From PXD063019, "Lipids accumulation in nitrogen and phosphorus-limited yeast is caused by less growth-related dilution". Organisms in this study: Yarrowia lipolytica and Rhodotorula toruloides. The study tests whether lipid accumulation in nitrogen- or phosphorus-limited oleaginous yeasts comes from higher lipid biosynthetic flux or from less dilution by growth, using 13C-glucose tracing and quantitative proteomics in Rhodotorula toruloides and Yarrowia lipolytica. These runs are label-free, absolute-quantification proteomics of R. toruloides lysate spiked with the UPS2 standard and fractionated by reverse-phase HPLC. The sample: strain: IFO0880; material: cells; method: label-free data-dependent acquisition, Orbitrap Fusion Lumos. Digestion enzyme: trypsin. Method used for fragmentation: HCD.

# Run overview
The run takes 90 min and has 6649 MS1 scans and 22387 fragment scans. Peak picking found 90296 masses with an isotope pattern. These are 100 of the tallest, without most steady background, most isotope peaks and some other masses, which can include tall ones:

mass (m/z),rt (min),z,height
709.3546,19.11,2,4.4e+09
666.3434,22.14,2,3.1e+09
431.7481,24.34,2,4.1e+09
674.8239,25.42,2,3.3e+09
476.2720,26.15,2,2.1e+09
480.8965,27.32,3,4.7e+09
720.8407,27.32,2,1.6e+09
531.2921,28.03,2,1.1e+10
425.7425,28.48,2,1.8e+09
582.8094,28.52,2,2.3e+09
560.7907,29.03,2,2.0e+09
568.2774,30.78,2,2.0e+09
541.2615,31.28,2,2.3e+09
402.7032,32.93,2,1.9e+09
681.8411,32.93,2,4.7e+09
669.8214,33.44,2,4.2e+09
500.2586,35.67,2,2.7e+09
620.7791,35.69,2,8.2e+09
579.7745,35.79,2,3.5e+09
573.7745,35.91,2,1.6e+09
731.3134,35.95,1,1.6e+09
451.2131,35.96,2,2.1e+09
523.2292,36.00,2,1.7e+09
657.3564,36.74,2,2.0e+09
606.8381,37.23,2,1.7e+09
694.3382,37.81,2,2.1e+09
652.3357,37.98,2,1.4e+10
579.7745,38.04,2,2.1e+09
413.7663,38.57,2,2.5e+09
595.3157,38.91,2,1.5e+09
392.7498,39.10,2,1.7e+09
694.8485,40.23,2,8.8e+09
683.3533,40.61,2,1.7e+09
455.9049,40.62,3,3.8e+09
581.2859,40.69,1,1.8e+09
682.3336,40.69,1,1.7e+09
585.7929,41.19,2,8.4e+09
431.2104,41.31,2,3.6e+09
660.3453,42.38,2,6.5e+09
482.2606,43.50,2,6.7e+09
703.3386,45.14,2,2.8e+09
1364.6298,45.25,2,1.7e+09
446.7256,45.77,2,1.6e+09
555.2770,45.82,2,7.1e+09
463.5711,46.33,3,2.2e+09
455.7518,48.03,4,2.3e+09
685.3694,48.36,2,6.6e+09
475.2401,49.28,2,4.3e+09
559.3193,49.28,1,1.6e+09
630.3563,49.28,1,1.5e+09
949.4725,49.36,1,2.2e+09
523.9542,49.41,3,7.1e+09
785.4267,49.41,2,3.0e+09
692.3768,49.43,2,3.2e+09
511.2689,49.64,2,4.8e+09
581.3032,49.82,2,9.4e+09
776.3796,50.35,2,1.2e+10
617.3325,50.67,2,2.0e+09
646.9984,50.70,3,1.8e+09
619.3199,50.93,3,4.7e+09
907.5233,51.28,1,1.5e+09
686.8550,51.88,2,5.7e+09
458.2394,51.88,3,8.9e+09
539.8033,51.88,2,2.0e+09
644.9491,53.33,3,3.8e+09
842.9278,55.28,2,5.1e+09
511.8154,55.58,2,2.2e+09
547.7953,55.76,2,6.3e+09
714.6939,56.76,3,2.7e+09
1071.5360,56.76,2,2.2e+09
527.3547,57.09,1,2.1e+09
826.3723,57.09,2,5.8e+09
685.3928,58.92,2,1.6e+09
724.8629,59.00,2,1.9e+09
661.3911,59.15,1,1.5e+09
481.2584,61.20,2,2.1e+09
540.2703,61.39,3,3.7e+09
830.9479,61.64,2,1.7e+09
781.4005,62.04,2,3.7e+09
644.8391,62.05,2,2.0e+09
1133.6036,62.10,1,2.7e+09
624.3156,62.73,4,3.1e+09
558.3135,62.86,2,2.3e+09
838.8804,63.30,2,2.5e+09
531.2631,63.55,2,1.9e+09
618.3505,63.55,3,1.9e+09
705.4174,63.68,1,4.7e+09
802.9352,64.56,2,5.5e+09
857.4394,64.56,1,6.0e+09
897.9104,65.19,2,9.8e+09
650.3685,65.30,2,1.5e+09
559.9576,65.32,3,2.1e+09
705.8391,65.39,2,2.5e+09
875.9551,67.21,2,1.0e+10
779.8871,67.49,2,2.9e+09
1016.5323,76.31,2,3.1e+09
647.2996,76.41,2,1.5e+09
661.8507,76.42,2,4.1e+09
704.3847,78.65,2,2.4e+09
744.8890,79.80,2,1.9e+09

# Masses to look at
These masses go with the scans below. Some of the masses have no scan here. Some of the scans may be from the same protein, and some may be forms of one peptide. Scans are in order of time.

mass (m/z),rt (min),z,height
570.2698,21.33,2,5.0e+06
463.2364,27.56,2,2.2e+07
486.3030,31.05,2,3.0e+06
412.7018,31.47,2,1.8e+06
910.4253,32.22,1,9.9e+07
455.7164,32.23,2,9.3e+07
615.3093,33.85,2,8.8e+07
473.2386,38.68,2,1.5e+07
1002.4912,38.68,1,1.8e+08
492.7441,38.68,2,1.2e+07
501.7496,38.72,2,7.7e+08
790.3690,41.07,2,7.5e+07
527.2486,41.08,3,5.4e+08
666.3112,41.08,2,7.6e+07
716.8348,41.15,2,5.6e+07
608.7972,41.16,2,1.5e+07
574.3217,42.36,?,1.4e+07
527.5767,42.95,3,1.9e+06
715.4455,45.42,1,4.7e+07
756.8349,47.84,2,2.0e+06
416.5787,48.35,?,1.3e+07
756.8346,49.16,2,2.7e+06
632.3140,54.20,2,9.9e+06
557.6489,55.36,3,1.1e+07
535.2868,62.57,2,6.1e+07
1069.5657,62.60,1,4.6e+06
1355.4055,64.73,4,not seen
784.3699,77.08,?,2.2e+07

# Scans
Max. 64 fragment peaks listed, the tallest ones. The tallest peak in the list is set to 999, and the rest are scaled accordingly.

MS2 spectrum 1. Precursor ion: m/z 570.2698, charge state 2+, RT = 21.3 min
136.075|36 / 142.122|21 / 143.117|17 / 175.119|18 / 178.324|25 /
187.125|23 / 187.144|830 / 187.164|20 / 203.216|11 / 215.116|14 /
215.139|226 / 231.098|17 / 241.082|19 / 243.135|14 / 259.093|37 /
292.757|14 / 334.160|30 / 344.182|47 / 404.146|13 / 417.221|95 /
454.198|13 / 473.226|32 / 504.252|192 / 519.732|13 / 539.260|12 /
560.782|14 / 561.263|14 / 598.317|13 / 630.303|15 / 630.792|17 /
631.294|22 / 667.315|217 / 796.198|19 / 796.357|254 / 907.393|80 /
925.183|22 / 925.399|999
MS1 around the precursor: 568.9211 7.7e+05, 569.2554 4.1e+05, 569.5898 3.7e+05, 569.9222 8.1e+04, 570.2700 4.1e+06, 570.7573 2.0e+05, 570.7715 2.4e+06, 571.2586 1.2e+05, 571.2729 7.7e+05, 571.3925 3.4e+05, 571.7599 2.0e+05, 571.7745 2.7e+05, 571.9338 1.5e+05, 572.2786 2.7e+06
ID: TIEEYSGGQR
ID confidence: high
From: Uncharacterized protein (FGENESH: predicted gene_16.8, A0A0K3CUZ3)
What each peak is: immonium Y (136.075); y(1) (175.119); a(2) (187.144); b(2) (215.139); EE-CO internal (231.098); EE-H2O internal (241.082); IE internal (243.135); EE internal (259.093); y(6)++ (334.160); b(3) (344.182); y(4) (417.221); y(8)-H2O++ (454.198); b(4) (473.226); y(5) (504.252); prec-H2O++ (561.263); y(6) (667.315); y(7) (796.357); y(8)-H2O (907.393); y(8) (925.399)

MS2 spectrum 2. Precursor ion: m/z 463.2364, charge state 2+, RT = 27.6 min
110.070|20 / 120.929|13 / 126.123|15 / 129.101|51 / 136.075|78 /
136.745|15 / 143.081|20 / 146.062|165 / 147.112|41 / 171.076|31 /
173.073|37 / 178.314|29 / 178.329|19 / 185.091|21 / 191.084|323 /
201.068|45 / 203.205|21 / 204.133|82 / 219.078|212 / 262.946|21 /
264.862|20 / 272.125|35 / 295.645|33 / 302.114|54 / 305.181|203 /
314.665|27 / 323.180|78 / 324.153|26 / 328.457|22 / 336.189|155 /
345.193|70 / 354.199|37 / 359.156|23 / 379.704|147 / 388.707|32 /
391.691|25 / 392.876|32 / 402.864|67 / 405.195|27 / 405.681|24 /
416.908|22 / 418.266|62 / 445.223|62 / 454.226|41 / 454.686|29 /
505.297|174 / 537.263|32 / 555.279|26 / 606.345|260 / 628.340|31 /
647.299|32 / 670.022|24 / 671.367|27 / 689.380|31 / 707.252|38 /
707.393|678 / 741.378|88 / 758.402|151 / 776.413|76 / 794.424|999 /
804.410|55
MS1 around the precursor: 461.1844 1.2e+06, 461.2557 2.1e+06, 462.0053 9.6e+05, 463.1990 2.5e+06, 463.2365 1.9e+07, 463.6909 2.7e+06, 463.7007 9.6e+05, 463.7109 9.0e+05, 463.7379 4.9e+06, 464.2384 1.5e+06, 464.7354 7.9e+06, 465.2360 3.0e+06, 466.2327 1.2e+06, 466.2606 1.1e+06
ID: MSTTSLTGK
ID confidence: high
From: Proteophosphoglycan ppg4 (FGENESH: predicted gene_1.732, A0A0K3CCI4)
What each peak is: y(1)-H2O (129.101); y(1) (147.112); a(2) (191.084); b(2)-H2O (201.068); y(2) (204.133); b(2) (219.078); b(3)-H2O (302.114); y(3) (305.181); y(7)-H2O++ (345.193); y(7)++ (354.199); y(8)-H2O++ (388.707); y(4) (418.266); prec-H2O++ (454.226); y(5) (505.297); y(6) (606.345); y(7)-H2O (689.380); y(7) (707.393); y(8)-H2O (776.413); y(8) (794.424)

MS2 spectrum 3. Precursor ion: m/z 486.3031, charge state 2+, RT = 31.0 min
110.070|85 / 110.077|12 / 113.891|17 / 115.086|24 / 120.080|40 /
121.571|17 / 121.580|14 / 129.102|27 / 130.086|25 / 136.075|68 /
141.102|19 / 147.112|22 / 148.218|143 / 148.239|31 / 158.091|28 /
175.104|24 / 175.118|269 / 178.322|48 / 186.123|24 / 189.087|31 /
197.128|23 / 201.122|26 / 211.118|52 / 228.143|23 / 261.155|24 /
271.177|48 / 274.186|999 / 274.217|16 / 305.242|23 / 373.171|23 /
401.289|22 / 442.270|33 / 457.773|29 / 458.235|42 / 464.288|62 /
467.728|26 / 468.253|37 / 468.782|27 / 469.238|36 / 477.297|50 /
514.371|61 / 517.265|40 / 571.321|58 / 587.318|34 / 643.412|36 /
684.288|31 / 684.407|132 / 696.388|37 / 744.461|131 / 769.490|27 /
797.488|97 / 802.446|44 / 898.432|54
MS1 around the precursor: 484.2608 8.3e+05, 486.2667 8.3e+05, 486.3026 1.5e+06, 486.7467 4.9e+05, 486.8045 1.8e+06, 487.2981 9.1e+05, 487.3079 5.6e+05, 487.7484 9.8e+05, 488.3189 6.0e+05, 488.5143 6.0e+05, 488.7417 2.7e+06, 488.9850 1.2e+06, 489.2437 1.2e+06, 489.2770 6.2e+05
ID: ARTEIIIR
ID confidence: high
From: 40S ribosomal protein S3 (Rt10032_c19g6211, A0A511KRP3)
What each peak is: y(1)-NH3 (158.091); y(1) (175.118); b(2)-NH3 (211.118); b(2) (228.143); y(2)-NH3 (271.177); y(3) (401.289); y(7)-NH3++ (442.270); b(4) (458.235); prec-H2O++ (477.297); y(4) (514.371); b(5) (571.321); y(5) (643.412); b(6) (684.407); y(6) (744.461); a(7) (769.490); b(7) (797.488)

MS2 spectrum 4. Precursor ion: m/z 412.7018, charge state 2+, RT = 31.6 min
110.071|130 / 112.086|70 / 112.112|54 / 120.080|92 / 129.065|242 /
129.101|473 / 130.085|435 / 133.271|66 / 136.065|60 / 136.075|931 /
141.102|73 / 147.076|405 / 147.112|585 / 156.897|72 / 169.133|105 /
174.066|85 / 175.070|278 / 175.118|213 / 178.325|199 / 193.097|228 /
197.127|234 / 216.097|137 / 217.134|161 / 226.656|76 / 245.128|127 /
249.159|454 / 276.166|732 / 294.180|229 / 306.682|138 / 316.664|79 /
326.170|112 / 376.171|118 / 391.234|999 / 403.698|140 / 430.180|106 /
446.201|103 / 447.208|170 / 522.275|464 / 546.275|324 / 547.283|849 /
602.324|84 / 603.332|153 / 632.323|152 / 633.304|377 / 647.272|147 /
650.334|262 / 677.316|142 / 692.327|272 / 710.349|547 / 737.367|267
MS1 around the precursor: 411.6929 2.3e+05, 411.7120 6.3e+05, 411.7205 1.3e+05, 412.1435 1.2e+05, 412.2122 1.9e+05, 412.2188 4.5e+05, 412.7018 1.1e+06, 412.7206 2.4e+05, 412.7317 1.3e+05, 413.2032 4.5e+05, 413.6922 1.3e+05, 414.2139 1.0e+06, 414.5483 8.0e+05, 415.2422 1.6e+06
ID: SSQMPFK
ID confidence: high
From: TBP-associated factor 6 (FGENESH: predicted gene_7.276, A0A0K3CHR4)
What each peak is: immonium F (120.080); y(1)-H2O (129.101); y(1)-NH3 (130.085); a(2) (147.076); y(1) (147.112); b(2) (175.070); y(2) (294.180); MPF internal (376.171); y(3) (391.234); prec-H2O++ (403.698); y(4) (522.275); y(5)-NH3 (633.304); y(5) (650.334); y(6) (737.367)

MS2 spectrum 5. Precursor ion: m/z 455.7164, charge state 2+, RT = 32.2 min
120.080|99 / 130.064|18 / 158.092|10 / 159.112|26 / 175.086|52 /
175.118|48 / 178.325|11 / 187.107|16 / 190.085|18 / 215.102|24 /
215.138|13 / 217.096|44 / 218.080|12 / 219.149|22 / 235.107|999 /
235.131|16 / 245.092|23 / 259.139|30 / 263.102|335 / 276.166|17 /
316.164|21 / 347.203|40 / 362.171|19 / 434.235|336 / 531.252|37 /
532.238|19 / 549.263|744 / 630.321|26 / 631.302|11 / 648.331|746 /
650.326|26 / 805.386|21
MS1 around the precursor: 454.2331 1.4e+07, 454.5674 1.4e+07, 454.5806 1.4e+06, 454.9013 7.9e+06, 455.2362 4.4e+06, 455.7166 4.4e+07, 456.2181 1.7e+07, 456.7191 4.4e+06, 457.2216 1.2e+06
ID: DFVDSATR
ID confidence: high
From: 40S ribosomal protein S3 (Rt10032_c19g6211, A0A511KRP3)
What each peak is: immonium F (120.080); y(1)-NH3 (158.092); y(1) (175.118); VD-CO internal (187.107); VD internal (215.102); a(2) (235.107); b(2)-H2O (245.092); y(2)-NH3 (259.139); b(2) (263.102); y(2) (276.166); y(3) (347.203); b(3) (362.171); y(4) (434.235); y(5)-H2O (531.252); y(5)-NH3 (532.238); y(5) (549.263); y(6)-H2O (630.321); y(6)-NH3 (631.302); y(6) (648.331)

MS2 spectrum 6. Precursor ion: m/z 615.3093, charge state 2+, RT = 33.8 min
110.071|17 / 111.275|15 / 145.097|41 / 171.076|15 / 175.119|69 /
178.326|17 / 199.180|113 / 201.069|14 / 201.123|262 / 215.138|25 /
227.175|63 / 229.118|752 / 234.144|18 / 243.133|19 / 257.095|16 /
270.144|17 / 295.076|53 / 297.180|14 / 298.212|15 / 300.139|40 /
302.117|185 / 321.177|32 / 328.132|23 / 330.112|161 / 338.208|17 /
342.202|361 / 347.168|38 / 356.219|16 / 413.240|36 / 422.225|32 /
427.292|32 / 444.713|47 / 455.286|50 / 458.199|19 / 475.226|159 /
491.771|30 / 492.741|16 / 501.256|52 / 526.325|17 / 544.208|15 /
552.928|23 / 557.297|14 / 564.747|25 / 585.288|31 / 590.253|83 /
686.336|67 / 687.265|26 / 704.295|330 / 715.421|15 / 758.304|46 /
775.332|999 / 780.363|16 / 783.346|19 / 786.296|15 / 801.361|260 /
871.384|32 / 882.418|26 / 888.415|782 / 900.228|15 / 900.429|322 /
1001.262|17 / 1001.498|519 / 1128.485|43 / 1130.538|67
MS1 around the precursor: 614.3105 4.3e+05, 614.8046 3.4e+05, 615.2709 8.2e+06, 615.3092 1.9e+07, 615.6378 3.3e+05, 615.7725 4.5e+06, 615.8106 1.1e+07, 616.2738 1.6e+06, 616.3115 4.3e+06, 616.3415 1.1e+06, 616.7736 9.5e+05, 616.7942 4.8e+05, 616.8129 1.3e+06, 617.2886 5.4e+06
ID: no confident match
Some peaks fit a peptide that may have been co-isolated: TC[Nethylmaleimide]VDTYTSSK, 2+, precursor 615.27. Ions: y(2) (234.144); y(3) (321.177); b(2) (330.112); y(4) (422.225); b(4) (544.208); y(5) (585.288); y(6) (686.336); y(7) (801.361); y(8) (900.429); y(9) (1128.485)

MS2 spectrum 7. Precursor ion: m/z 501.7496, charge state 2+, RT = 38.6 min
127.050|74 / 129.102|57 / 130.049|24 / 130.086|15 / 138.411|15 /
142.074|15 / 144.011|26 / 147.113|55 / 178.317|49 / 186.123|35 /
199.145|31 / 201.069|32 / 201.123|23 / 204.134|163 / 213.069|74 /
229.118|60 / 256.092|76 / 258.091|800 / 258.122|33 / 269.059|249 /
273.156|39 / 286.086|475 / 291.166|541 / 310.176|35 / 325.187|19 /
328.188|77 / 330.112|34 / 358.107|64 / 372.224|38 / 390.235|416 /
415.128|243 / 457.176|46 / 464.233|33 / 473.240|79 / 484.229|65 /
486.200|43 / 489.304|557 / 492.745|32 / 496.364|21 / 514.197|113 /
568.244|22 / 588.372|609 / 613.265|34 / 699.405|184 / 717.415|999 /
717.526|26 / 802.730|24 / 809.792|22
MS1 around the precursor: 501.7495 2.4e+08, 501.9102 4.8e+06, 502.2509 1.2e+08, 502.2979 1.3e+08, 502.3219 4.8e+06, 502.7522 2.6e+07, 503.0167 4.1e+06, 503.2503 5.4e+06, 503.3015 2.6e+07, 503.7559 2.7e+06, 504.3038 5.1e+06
ID: GC[Nethylmaleimide]EVVVSGK
ID confidence: high
From: 40S ribosomal protein S3 (Rt10032_c19g6211, A0A511KRP3)
What each peak is: y(1)-H2O (129.102); y(1)-NH3 (130.086); y(1) (147.113); y(2)-H2O (186.123); VV internal (199.145); EV-CO internal (201.123); y(2) (204.134); EV internal (229.118); a(2) (258.091); y(3)-H2O (273.156); b(2) (286.086); y(3) (291.166); EVV-H2O internal (310.176); EVV internal (328.188); C[Nethylmaleimide]E-CO internal (330.112); C[Nethylmaleimide]E internal (358.107); y(4)-H2O (372.224); y(4) (390.235); b(3) (415.128); C[Nethylmaleimide]EV internal (457.176); y(8)-H2O++ (464.233); y(8)++ (473.240); a(4) (486.200); y(5) (489.304); prec-H2O++ (492.745); b(4) (514.197); y(6) (588.372); b(5) (613.265); y(7)-H2O (699.405); y(7) (717.415)

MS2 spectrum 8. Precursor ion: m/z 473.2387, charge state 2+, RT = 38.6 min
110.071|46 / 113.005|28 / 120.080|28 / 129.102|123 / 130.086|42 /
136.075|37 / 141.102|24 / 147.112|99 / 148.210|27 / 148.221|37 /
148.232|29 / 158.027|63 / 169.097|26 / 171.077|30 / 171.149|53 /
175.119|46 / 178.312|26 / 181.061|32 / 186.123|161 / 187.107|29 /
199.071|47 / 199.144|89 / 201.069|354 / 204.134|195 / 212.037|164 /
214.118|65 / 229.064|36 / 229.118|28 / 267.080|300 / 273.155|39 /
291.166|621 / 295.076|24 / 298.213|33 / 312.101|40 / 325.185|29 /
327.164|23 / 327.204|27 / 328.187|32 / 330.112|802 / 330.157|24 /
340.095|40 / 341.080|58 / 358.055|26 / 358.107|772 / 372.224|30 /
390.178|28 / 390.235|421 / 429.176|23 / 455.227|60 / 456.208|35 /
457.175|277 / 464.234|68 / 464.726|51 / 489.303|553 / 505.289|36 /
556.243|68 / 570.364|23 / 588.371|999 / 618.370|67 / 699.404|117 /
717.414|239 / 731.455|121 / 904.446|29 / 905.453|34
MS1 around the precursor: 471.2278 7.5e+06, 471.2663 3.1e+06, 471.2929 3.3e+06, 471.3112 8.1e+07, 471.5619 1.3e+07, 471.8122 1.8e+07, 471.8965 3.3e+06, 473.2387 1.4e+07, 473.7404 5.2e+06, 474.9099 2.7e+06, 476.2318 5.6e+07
Relative to scan 7, this peptide measures about 57.02 Da lighter. The peaks in common include that scan's y(1), y(2), y(3), y(4), y(5), y(6) and y(7). Moved by the same mass: scan 7's b(3) to 358.107 (b(2) here), b(4) to 457.175 (b(3) here), b(5) to 556.243 (b(4) here).
ID: C[Nethylmaleimide]EVVVSGK
ID confidence: high
From: 40S ribosomal protein S3 (Rt10032_c19g6211, A0A511KRP3)
What each peak is: y(1)-H2O (129.102); y(1)-NH3 (130.086); y(1) (147.112); VV-CO internal (171.149); y(2)-H2O (186.123); y(2)-NH3 (187.107); VV internal (199.144); a(1) (201.069); y(2) (204.134); EV internal (229.118); y(3)-H2O (273.155); y(3) (291.166); VVV internal (298.213); EVV internal (328.187); a(2) (330.112); b(2)-H2O (340.095); b(2) (358.107); y(4)-H2O (372.224); y(4) (390.235); a(3) (429.176); b(3) (457.175); prec-H2O++ (464.234); prec-NH3++ (464.726); y(5) (489.303); b(4) (556.243); y(6)-H2O (570.364); y(6) (588.371); y(7)-H2O (699.404); y(7) (717.414)

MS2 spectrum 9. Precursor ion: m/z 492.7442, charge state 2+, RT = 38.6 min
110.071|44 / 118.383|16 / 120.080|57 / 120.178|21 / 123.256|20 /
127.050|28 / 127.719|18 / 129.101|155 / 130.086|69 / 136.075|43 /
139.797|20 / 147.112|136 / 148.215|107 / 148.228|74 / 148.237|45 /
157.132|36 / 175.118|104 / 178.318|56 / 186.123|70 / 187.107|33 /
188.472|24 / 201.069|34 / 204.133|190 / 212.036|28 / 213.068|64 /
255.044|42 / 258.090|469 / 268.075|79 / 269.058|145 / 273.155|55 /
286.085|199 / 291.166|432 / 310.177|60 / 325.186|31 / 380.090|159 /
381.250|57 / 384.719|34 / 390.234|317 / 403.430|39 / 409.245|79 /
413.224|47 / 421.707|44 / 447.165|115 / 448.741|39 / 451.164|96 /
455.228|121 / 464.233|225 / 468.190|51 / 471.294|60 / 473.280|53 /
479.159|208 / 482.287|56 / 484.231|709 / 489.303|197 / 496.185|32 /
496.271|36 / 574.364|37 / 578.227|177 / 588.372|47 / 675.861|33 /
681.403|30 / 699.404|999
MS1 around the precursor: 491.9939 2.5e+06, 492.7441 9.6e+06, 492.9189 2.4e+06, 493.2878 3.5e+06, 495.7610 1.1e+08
Against scan 7, this peptide measures about 18.01 Da lighter. Recurring here: scan 7's b(2), y(1), y(2), y(3), y(4), y(5) and y(6). Shifted by that mass, divided by the ion's charge: that scan's b(4) to 496.185, y(7) to 699.404, y(8)++ to 464.233.
ID: GC[Nethylmaleimide]E[Dehydrated]VVVSGK
ID confidence: fairly high
From: 40S ribosomal protein S3 (Rt10032_c19g6211, A0A511KRP3)
What each peak is: y(1)-H2O (129.101); y(1)-NH3 (130.086); y(1) (147.112); y(2)-H2O (186.123); y(2)-NH3 (187.107); y(2) (204.133); a(2) (258.090); b(2)-H2O (268.075); y(3)-H2O (273.155); b(2) (286.085); y(3) (291.166); E[Dehydrated]VV internal (310.177); y(4) (390.234); E[Dehydrated]VVV internal (409.245); y(8)-H2O++ (455.228); y(8)++ (464.233); a(4) (468.190); y(5)-H2O (471.294); prec-NH3++ (484.231); y(5) (489.303); b(4) (496.185); y(6) (588.372); y(7) (699.404)

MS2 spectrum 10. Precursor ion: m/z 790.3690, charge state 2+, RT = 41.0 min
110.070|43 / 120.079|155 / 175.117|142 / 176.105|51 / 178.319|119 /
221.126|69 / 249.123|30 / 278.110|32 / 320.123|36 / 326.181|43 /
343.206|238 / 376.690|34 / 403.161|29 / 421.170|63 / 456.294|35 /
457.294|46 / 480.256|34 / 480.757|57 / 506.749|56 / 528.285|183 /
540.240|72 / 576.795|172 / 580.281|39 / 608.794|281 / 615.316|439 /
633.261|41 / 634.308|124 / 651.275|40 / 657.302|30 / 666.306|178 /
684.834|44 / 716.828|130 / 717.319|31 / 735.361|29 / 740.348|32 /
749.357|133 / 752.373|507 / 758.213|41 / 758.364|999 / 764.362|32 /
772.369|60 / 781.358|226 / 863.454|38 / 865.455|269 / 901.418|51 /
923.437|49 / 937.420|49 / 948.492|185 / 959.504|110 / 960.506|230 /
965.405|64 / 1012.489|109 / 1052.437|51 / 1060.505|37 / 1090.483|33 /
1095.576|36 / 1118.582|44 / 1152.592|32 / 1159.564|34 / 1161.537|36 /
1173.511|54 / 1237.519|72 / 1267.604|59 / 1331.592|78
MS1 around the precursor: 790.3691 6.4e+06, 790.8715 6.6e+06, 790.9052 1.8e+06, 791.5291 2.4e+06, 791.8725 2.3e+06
ID: FTDGFM[Oxidation]LHSGQPAR
ID confidence: high
From: 40S ribosomal protein S3 (Rt10032_c19g6211, A0A511KRP3)
What each peak is: immonium H (110.070); immonium F (120.079); y(1) (175.117); a(2) (221.126); b(2) (249.123); DGF internal (320.123); y(3)-NH3 (326.181); y(3) (343.206); y(7)++ (376.690); b(4)-H2O (403.161); b(4) (421.170); y(9)++ (506.749); y(5) (528.285); y(11)-CH4SO++ (576.795); y(10)++ (580.281); y(11)++ (608.794); y(6) (615.316); y(12)-CH4SO++ (634.308); b(6)-CH4SO (651.275); y(12)-H2O++ (657.302); y(12)++ (666.306); y(13)-CH4SO++ (684.834); y(13)++ (716.828); y(7) (752.373); prec-CH4SO++ (758.364); prec-H2O++ (781.358); y(8) (865.455); b(8)-CH4SO (901.418); a(8) (937.420); y(9)-CH4SO (948.492); b(8) (965.405); y(9) (1012.489); b(9) (1052.437); y(10) (1159.564); b(11) (1237.519); y(12)-CH4SO (1267.604)

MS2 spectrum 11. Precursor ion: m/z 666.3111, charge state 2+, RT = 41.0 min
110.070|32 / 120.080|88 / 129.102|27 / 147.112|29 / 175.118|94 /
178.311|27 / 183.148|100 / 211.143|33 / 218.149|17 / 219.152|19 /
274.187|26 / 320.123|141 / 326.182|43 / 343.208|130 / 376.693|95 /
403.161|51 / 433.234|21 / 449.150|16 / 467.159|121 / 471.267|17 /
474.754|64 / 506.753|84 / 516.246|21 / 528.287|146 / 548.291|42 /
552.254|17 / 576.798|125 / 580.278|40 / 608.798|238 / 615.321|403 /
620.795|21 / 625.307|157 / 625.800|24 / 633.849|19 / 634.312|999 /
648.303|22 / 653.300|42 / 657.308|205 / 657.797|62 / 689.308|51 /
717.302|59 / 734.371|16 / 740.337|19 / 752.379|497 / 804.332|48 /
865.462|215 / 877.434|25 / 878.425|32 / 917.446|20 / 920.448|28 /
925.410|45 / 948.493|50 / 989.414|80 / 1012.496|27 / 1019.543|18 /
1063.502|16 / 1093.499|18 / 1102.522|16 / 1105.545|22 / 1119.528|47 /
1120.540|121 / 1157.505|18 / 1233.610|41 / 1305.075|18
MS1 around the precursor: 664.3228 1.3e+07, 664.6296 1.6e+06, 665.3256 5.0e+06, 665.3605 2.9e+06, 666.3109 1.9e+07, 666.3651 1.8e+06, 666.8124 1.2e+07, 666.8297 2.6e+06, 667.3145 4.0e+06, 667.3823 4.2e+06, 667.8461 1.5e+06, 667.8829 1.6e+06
Compared with scan 10, this peptide measures about 248.12 Da lighter. The two peak together, so the shorter may have broken off the longer in the ion source. The peaks in common include scan 10's y(5), y(6), y(7), y(7)++, y(8), y(9), y(9)++ and y(11)++. Moved by the same mass: that scan's b(8) to 717.302 (b(6) here), b(9) to 804.332 (b(7) here), b(11) to 989.414 (b(9) here).
ID: DGFM[Oxidation]LHSGQPAR
ID confidence: high
From: 40S ribosomal protein S3 (Rt10032_c19g6211, A0A511KRP3)
What each peak is: immonium H (110.070); immonium F (120.080); y(1) (175.118); b(3) (320.123); y(3)-NH3 (326.182); y(3) (343.208); y(7)++ (376.693); b(4)-CH4SO (403.161); y(8)++ (433.234); b(4)-H2O (449.150); b(4) (467.159); y(4) (471.267); y(9)-CH4SO++ (474.754); y(9)++ (506.753); b(5)-CH4SO (516.246); y(5) (528.287); y(11)-CH4SO++ (576.798); y(11)++ (608.798); y(6) (615.321); prec-CH4SO++ (634.312); b(6)-CH4SO (653.300); prec-H2O++ (657.308); prec-NH3++ (657.797); a(6) (689.308); b(6) (717.302); y(7)-H2O (734.371); b(7)-CH4SO (740.337); y(7) (752.379); b(7) (804.332); y(8) (865.462); b(9)-CH4SO (925.410); y(9)-CH4SO (948.493); b(9) (989.414); y(9) (1012.496); b(11)-CH4SO (1093.499); b(11) (1157.505)

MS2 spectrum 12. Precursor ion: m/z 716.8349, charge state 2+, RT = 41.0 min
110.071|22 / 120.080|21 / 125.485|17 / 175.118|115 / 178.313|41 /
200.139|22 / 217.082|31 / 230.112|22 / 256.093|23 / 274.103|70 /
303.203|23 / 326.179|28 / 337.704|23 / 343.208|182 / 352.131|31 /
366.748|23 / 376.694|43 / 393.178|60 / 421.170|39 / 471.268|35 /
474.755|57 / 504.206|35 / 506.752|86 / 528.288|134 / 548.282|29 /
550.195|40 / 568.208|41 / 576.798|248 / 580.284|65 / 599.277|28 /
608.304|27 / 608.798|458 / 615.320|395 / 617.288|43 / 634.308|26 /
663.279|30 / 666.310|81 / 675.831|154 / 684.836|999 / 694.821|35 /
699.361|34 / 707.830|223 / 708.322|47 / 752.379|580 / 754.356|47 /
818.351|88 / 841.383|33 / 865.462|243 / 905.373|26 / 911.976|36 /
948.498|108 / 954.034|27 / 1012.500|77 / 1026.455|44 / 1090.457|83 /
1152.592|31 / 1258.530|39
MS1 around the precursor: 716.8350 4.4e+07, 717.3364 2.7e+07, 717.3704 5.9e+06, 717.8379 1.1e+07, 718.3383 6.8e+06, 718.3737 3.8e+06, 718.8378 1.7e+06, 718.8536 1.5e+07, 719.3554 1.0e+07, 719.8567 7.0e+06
Against scan 11, this peptide measures about 101.05 Da heavier. The peaks in common include scan 11's y(5), y(6), y(7), y(7)++, y(8), y(9), y(9)++ and y(11)++. Moved by the same mass: that scan's b(3) to 421.170 (b(4) here), b(4) to 568.208 (b(5) here), b(6) to 818.351 (b(7) here), b(7) to 905.373 (b(8) here), b(9) to 1090.457 (b(10) here).
ID: TDGFM[Oxidation]LHSGQPAR
ID confidence: high
From: 40S ribosomal protein S3 (Rt10032_c19g6211, A0A511KRP3)
What each peak is: immonium H (110.071); immonium F (120.080); y(1) (175.118); b(2) (217.082); b(3)-H2O (256.093); b(3) (274.103); y(3)-NH3 (326.179); y(3) (343.208); GFM[Oxidation] internal (352.131); y(7)++ (376.694); a(4) (393.178); b(4) (421.170); y(4) (471.268); y(9)-CH4SO++ (474.755); b(5)-CH4SO (504.206); y(9)++ (506.752); y(5) (528.288); b(5)-H2O (550.195); b(5) (568.208); y(11)-CH4SO++ (576.798); y(10)++ (580.284); y(11)++ (608.798); y(6) (615.320); b(6)-CH4SO (617.288); y(12)-CH4SO++ (634.308); b(6)-H2O (663.279); y(12)++ (666.310); prec-CH4SO++ (684.836); prec-H2O++ (707.830); prec-NH3++ (708.322); y(7) (752.379); b(7) (818.351); b(8)-CH4SO (841.383); y(8) (865.462); b(8) (905.373); y(9)-CH4SO (948.498); y(9) (1012.500); b(10) (1090.457); y(11)-CH4SO (1152.592)

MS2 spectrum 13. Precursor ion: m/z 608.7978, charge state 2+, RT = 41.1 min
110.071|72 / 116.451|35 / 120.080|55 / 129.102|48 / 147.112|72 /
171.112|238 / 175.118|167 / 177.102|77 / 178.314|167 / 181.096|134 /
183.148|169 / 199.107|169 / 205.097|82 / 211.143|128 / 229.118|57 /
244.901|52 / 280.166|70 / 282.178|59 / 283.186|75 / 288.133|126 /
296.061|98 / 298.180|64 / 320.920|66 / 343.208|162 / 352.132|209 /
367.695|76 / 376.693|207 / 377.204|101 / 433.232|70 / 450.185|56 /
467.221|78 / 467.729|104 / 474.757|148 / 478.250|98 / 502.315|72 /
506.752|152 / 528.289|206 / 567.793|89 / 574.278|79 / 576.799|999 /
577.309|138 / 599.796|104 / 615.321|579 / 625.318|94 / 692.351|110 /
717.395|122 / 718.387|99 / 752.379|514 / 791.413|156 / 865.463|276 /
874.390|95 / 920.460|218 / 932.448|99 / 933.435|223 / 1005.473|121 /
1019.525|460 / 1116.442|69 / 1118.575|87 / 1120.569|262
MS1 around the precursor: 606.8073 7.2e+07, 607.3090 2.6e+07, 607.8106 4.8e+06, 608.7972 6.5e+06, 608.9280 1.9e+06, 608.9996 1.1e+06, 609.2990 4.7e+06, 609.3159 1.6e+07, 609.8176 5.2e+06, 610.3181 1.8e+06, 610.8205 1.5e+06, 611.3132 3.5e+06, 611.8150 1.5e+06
Relative to scan 11, this peptide measures about 115.03 Da lighter. Recurring here: that scan's y(3), y(5), y(6), y(7), y(7)++, y(8), y(8)++ and y(9)++. Shifted by that mass: that scan's b(3) to 205.097 (b(2) here), b(4) to 352.132 (b(3) here), b(9) to 874.390 (b(8) here).
ID: GFM[Oxidation]LHSGQPAR
ID confidence: high
From: 40S ribosomal protein S3 (Rt10032_c19g6211, A0A511KRP3)
What each peak is: immonium H (110.071); immonium F (120.080); y(1) (175.118); a(2) (177.102); b(2) (205.097); b(3)-CH4SO (288.133); y(3) (343.208); b(3) (352.132); y(7)++ (376.693); y(8)++ (433.232); y(9)-CH4SO++ (474.757); y(9)++ (506.752); y(5) (528.289); prec-CH4SO++ (576.799); prec-H2O++ (599.796); y(6) (615.321); y(7) (752.379); y(8) (865.463); b(8) (874.390)

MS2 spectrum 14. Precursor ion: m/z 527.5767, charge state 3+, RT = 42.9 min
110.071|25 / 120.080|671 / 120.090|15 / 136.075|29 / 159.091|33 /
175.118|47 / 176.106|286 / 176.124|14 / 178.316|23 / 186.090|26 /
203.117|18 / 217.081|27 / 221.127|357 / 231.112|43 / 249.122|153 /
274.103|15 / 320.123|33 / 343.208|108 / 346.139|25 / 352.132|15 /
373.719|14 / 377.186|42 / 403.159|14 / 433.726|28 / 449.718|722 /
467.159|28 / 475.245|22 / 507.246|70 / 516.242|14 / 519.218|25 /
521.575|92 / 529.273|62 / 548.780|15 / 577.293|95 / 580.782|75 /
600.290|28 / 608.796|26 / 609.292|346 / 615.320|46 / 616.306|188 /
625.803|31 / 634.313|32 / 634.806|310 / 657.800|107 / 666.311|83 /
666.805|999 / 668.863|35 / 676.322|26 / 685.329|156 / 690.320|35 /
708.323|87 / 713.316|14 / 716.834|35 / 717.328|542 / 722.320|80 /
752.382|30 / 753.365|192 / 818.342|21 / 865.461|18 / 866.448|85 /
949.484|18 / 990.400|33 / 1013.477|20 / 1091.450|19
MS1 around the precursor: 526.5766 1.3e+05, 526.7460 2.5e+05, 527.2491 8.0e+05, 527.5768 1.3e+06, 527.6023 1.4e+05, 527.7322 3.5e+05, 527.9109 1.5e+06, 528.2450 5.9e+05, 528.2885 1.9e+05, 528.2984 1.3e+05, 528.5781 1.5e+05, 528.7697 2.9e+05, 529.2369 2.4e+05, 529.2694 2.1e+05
Relative to scan 10, this peptide measures about 0.98 Da heavier. Shared peaks include that scan's b(2), y(1) and y(3). Shifted by that mass, divided by the ion's charge: scan 10's y(5) to 529.273, y(6) to 616.306, y(7) to 753.365, y(7)++ to 377.186, y(8) to 866.448.
ID: FTDGFM[Oxidation]LHSGQ[Deamidated]PAR
ID confidence: fairly high
From: 40S ribosomal protein S3 (Rt10032_c19g6211, A0A511KRP3)
What each peak is: immonium H (110.071); immonium F (120.080); y(1) (175.118); TD internal (217.081); a(2) (221.127); b(2)-H2O (231.112); b(2) (249.122); TDG internal (274.103); DGF internal (320.123); y(3) (343.208); b(3)-H2O (346.139); GFM[Oxidation] internal (352.132); y(7)++ (377.186); b(4)-H2O (403.159); y(8)++ (433.726); DGFM[Oxidation] internal (467.159); y(9)-CH4SO++ (475.245); y(9)++ (507.246); prec-H2O+++ (521.575); y(5) (529.273); y(10)-CH4SO++ (548.780); y(11)-CH4SO++ (577.293); y(10)++ (580.782); y(11)-H2O++ (600.290); y(11)++ (609.292); y(6) (616.306); y(12)-CH4SO++ (634.806); y(12)-H2O++ (657.800); y(12)++ (666.805); y(13)-CH4SO++ (685.329); y(13)-H2O++ (708.323); y(13)++ (717.328); y(7) (753.365); y(8) (866.448); y(9)-CH4SO (949.484); y(9) (1013.477)

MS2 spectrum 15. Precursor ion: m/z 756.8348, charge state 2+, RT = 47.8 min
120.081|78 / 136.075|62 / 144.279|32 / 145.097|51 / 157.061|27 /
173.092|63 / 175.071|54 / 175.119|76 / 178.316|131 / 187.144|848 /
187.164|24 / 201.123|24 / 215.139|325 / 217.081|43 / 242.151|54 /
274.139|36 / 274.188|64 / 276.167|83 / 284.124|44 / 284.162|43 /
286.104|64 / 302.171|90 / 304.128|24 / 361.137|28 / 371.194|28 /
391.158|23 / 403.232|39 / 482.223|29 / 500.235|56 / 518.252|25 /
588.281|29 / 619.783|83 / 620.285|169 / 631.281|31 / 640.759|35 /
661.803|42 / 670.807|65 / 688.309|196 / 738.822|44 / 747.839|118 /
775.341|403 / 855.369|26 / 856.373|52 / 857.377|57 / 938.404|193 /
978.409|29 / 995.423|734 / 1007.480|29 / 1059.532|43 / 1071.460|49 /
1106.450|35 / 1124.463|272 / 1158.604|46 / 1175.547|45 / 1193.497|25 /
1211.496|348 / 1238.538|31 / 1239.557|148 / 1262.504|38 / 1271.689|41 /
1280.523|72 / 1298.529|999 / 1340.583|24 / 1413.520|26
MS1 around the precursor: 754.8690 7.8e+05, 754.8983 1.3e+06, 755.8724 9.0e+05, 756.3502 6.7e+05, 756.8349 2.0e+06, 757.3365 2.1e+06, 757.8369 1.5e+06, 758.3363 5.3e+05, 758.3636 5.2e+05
ID: TLSSEGYSGC[Nethylmaleimide]EVR
ID confidence: high
From: 40S ribosomal protein S3 (Rt10032_c19g6211, A0A511KRP3)
What each peak is: immonium Y (136.075); SS-H2O internal (157.061); SS internal (175.071); y(1) (175.119); a(2) (187.144); LS internal (201.123); b(2) (215.139); SE internal (217.081); y(2) (274.188); b(3)-H2O (284.162); b(3) (302.171); SSEG internal (361.137); b(4)-H2O (371.194); y(3) (403.232); b(5)-H2O (500.235); b(5) (518.252); y(4) (631.281); y(11)-H2O++ (640.759); y(5) (688.309); prec-H2O++ (747.839); y(6) (775.341); y(7) (938.404); y(8)-NH3 (978.409); y(8) (995.423); y(9)-H2O (1106.450); y(9) (1124.463); y(10)-H2O (1193.497); y(10) (1211.496); y(11)-H2O (1280.523); y(11) (1298.529)

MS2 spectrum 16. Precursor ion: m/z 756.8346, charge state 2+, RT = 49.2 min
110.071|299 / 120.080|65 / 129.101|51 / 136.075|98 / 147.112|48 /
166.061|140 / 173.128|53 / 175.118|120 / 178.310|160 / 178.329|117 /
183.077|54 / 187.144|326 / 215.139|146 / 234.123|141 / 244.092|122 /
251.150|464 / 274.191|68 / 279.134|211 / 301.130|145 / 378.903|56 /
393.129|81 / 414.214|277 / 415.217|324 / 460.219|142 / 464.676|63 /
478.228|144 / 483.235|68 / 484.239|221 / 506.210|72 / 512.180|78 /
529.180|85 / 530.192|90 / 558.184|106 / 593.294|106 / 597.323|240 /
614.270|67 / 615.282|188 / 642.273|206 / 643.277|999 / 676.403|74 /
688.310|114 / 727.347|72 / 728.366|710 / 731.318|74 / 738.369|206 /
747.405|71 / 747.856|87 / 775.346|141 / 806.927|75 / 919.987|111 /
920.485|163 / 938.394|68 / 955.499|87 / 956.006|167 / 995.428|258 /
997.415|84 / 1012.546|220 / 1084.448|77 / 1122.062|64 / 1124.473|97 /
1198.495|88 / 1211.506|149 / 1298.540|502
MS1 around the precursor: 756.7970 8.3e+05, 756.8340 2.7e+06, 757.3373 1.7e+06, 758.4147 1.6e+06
The same precursor as scan 15. Shared peaks include scan 15's y(2), y(5), y(6), y(7), y(8), y(9), y(10) and y(11).
ID: TLSSEGYSGC[Nethylmaleimide]EVR
ID confidence: high
From: 40S ribosomal protein S3 (Rt10032_c19g6211, A0A511KRP3)
What each peak is: immonium Y (136.075); y(1) (175.118); a(2) (187.144); b(2) (215.139); y(2) (274.191); y(4)-NH3 (614.270); y(5) (688.310); y(6) (775.346); y(7) (938.394); y(8) (995.428); y(9) (1124.473); y(10) (1211.506); y(11) (1298.540)

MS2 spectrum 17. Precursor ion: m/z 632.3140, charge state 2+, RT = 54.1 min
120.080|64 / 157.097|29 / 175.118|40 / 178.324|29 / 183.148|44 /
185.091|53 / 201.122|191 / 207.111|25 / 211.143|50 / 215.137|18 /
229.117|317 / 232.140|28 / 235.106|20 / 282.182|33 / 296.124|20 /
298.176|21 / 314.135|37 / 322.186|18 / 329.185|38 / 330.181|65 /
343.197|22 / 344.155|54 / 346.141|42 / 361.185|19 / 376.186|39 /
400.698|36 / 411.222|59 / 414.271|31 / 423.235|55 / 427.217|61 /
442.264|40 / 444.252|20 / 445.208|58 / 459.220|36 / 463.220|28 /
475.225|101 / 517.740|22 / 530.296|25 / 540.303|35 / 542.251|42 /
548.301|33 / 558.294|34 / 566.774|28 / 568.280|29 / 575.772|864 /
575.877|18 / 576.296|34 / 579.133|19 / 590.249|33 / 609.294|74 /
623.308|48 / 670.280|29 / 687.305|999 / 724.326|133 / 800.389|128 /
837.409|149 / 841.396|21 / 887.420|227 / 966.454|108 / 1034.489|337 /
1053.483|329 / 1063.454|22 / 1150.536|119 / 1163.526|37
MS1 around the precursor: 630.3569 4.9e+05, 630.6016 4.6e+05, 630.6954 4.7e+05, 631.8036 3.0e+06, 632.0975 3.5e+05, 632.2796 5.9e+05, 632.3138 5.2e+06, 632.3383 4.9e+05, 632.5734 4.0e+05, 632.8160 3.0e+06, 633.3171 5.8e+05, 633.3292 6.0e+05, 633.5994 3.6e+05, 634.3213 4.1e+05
ID: IPSELDADTFR
ID confidence: high
From: Proteophosphoglycan ppg4 (FGENESH: predicted gene_1.732, A0A0K3CCI4)
What each peak is: immonium F (120.080); PS-CO internal (157.097); y(1) (175.118); a(2) (183.148); PS internal (185.091); b(2) (211.143); PSE-H2O internal (296.124); b(3) (298.176); PSE internal (314.135); y(2) (322.186); y(3) (423.235); b(4) (427.217); b(5) (540.303); y(10)++ (575.772); y(5) (609.294); prec-H2O++ (623.308); y(6) (724.326); y(7) (837.409); b(8) (841.396); y(8) (966.454); y(9) (1053.483); y(10) (1150.536)
Apparently also in the isolation window: VEFSLPDNEGR, 2+, precursor 631.80. Ions: b(2) (229.117); y(2) (232.140); y(3) (361.185); b(3) (376.186); b(4) (463.220); y(4) (475.225); y(5) (590.249); y(6) (687.305); y(7) (800.389); y(8) (887.420); y(9) (1034.489); y(10) (1163.526)

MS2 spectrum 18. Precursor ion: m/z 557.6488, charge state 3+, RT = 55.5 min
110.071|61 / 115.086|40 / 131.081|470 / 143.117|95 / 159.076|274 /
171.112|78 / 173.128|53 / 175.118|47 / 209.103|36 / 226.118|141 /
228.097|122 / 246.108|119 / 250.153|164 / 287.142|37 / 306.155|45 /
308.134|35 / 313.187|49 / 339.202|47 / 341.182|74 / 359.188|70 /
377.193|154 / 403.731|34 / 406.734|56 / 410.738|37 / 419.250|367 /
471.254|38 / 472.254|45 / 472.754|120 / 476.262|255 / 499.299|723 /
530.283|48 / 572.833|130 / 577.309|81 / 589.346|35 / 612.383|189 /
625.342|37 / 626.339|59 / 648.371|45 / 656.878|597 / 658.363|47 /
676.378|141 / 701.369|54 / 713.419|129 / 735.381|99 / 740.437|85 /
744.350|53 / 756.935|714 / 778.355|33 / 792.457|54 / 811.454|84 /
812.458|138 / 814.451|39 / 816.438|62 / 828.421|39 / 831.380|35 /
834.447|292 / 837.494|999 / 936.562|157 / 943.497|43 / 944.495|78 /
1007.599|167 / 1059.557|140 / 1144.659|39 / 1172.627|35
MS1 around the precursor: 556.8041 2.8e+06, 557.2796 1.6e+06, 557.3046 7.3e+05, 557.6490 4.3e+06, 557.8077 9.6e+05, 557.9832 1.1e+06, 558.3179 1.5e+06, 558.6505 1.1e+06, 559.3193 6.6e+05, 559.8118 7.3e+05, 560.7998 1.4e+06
ID: SASLPAHAVPQLPQVR
ID confidence: high
From: Uncharacterized protein (FGENESH: predicted gene_16.8, A0A0K3CUZ3)
What each peak is: immonium H (110.071); a(2) (131.081); AV-CO internal (143.117); b(2) (159.076); AV internal (171.112); y(1) (175.118); AH internal (209.103); PQ internal (226.118); b(3)-H2O (228.097); b(3) (246.108); y(4)++ (250.153); PAH internal (306.155); PQL internal (339.202); b(4)-H2O (341.182); b(4) (359.188); PAHA internal (377.193); y(7)-NH3++ (410.738); y(7)++ (419.250); PAHAV internal (476.262); y(4) (499.299); b(11)++ (530.283); y(10)++ (572.833); y(5) (612.383); b(13)-H2O++ (626.339); y(12)++ (656.878); y(13)++ (713.419); b(8) (735.381); y(6) (740.437); y(14)++ (756.935); y(15)++ (792.457); b(9)-H2O (816.438); b(9) (834.447); y(7) (837.494); y(8) (936.562); y(9) (1007.599); b(11) (1059.557); y(10) (1144.659)

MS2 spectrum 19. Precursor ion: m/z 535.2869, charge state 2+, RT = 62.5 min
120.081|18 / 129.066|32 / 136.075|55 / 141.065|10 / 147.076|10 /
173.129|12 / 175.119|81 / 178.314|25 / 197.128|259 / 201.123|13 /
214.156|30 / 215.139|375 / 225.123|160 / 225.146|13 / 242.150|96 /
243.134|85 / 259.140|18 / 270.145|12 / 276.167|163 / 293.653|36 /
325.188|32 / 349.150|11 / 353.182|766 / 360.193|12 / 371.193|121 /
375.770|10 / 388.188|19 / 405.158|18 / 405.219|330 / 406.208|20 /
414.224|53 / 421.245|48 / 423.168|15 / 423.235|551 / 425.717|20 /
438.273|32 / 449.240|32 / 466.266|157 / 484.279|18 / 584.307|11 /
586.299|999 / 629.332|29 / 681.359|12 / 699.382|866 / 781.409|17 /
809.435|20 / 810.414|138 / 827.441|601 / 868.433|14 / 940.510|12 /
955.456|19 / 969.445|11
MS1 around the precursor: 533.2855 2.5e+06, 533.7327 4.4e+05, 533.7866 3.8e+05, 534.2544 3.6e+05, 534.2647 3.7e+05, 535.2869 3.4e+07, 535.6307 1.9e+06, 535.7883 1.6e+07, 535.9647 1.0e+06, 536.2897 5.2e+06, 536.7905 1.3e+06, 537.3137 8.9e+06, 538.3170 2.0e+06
ID: ELQLYFTR
ID confidence: high
From: TBP-associated factor 6 (FGENESH: predicted gene_7.276, A0A0K3CHR4)
What each peak is: immonium F (120.081); immonium Y (136.075); y(1) (175.119); LQ-CO internal (214.156); a(2) (215.139); b(2)-H2O (225.123); LQ internal (242.150); b(2) (243.134); y(2)-NH3 (259.140); y(2) (276.167); y(4)++ (293.653); b(3)-H2O (353.182); b(3) (371.193); y(3)-NH3 (406.208); y(6)++ (414.224); y(3) (423.235); b(4)-H2O (466.266); b(4) (484.279); y(4) (586.299); b(5)-H2O (629.332); y(5) (699.382); y(6)-H2O (809.435); y(6)-NH3 (810.414); y(6) (827.441)

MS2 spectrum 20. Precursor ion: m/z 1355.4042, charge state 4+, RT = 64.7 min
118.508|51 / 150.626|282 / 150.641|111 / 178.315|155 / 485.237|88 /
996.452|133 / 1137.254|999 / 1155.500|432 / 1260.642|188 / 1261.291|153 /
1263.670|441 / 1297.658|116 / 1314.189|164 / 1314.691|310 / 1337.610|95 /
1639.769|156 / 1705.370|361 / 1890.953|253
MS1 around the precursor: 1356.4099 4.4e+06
ID: unassigned

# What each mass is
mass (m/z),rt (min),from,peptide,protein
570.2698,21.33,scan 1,TIEEYSGGQR,Uncharacterized protein (A0A0K3CUZ3)
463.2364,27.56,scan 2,MSTTSLTGK,Proteophosphoglycan ppg4 (A0A0K3CCI4)
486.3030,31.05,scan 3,ARTEIIIR,40S ribosomal protein S3 (A0A511KRP3)
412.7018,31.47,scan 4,SSQMPFK,TBP-associated factor 6 (A0A0K3CHR4)
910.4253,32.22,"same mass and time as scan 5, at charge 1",DFVDSATR,40S ribosomal protein S3 (A0A511KRP3)
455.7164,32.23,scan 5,DFVDSATR,40S ribosomal protein S3 (A0A511KRP3)
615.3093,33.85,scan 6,not assigned,-
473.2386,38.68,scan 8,C[Nethylmaleimide]EVVVSGK,40S ribosomal protein S3 (A0A511KRP3)
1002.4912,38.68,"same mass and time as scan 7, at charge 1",GC[Nethylmaleimide]EVVVSGK,40S ribosomal protein S3 (A0A511KRP3)
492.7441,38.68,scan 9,GC[Nethylmaleimide]E[Dehydrated]VVVSGK,40S ribosomal protein S3 (A0A511KRP3)
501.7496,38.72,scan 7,GC[Nethylmaleimide]EVVVSGK,40S ribosomal protein S3 (A0A511KRP3)
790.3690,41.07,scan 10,FTDGFM[Oxidation]LHSGQPAR,40S ribosomal protein S3 (A0A511KRP3)
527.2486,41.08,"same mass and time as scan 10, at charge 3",FTDGFM[Oxidation]LHSGQPAR,40S ribosomal protein S3 (A0A511KRP3)
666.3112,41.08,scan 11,DGFM[Oxidation]LHSGQPAR,40S ribosomal protein S3 (A0A511KRP3)
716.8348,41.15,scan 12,TDGFM[Oxidation]LHSGQPAR,40S ribosomal protein S3 (A0A511KRP3)
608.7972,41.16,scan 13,GFM[Oxidation]LHSGQPAR,40S ribosomal protein S3 (A0A511KRP3)
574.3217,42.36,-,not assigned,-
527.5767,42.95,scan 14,FTDGFM[Oxidation]LHSGQ[Deamidated]PAR,40S ribosomal protein S3 (A0A511KRP3)
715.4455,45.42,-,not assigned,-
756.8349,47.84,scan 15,TLSSEGYSGC[Nethylmaleimide]EVR,40S ribosomal protein S3 (A0A511KRP3)
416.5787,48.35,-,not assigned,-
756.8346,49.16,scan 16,TLSSEGYSGC[Nethylmaleimide]EVR,40S ribosomal protein S3 (A0A511KRP3)
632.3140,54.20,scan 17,IPSELDADTFR,Proteophosphoglycan ppg4 (A0A0K3CCI4)
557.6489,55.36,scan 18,SASLPAHAVPQLPQVR,Uncharacterized protein (A0A0K3CUZ3)
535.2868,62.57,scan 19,ELQLYFTR,TBP-associated factor 6 (A0A0K3CHR4)
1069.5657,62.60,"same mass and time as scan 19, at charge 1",ELQLYFTR,TBP-associated factor 6 (A0A0K3CHR4)
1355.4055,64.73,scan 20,not assigned,-
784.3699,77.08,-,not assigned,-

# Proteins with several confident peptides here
- Scans 1 and 18: 2 peptides of Uncharacterized protein (FGENESH: predicted gene_16.8, A0A0K3CUZ3). These scans cover residues 159-168 and 598-613 of its 1120 residues.
- Scans 2 and 17: 2 peptides of Proteophosphoglycan ppg4 (FGENESH: predicted gene_1.732, A0A0K3CCI4). These scans cover residues 409-417 and 828-838 of its 1587 residues.
- Scans 3, 5, 7, 8, 9, 10, 11, 12, 13, 14, 15 and 16: 9 peptides of 40S ribosomal protein S3 (Rt10032_c19g6211, A0A511KRP3). These scans cover residues 30-42, 46-53, 135-143 and 154-175 of its 264 residues.
- Scans 4 and 19: 2 peptides of TBP-associated factor 6 (FGENESH: predicted gene_7.276, A0A0K3CHR4). These scans cover residues 87-93 and 190-197 of its 509 residues.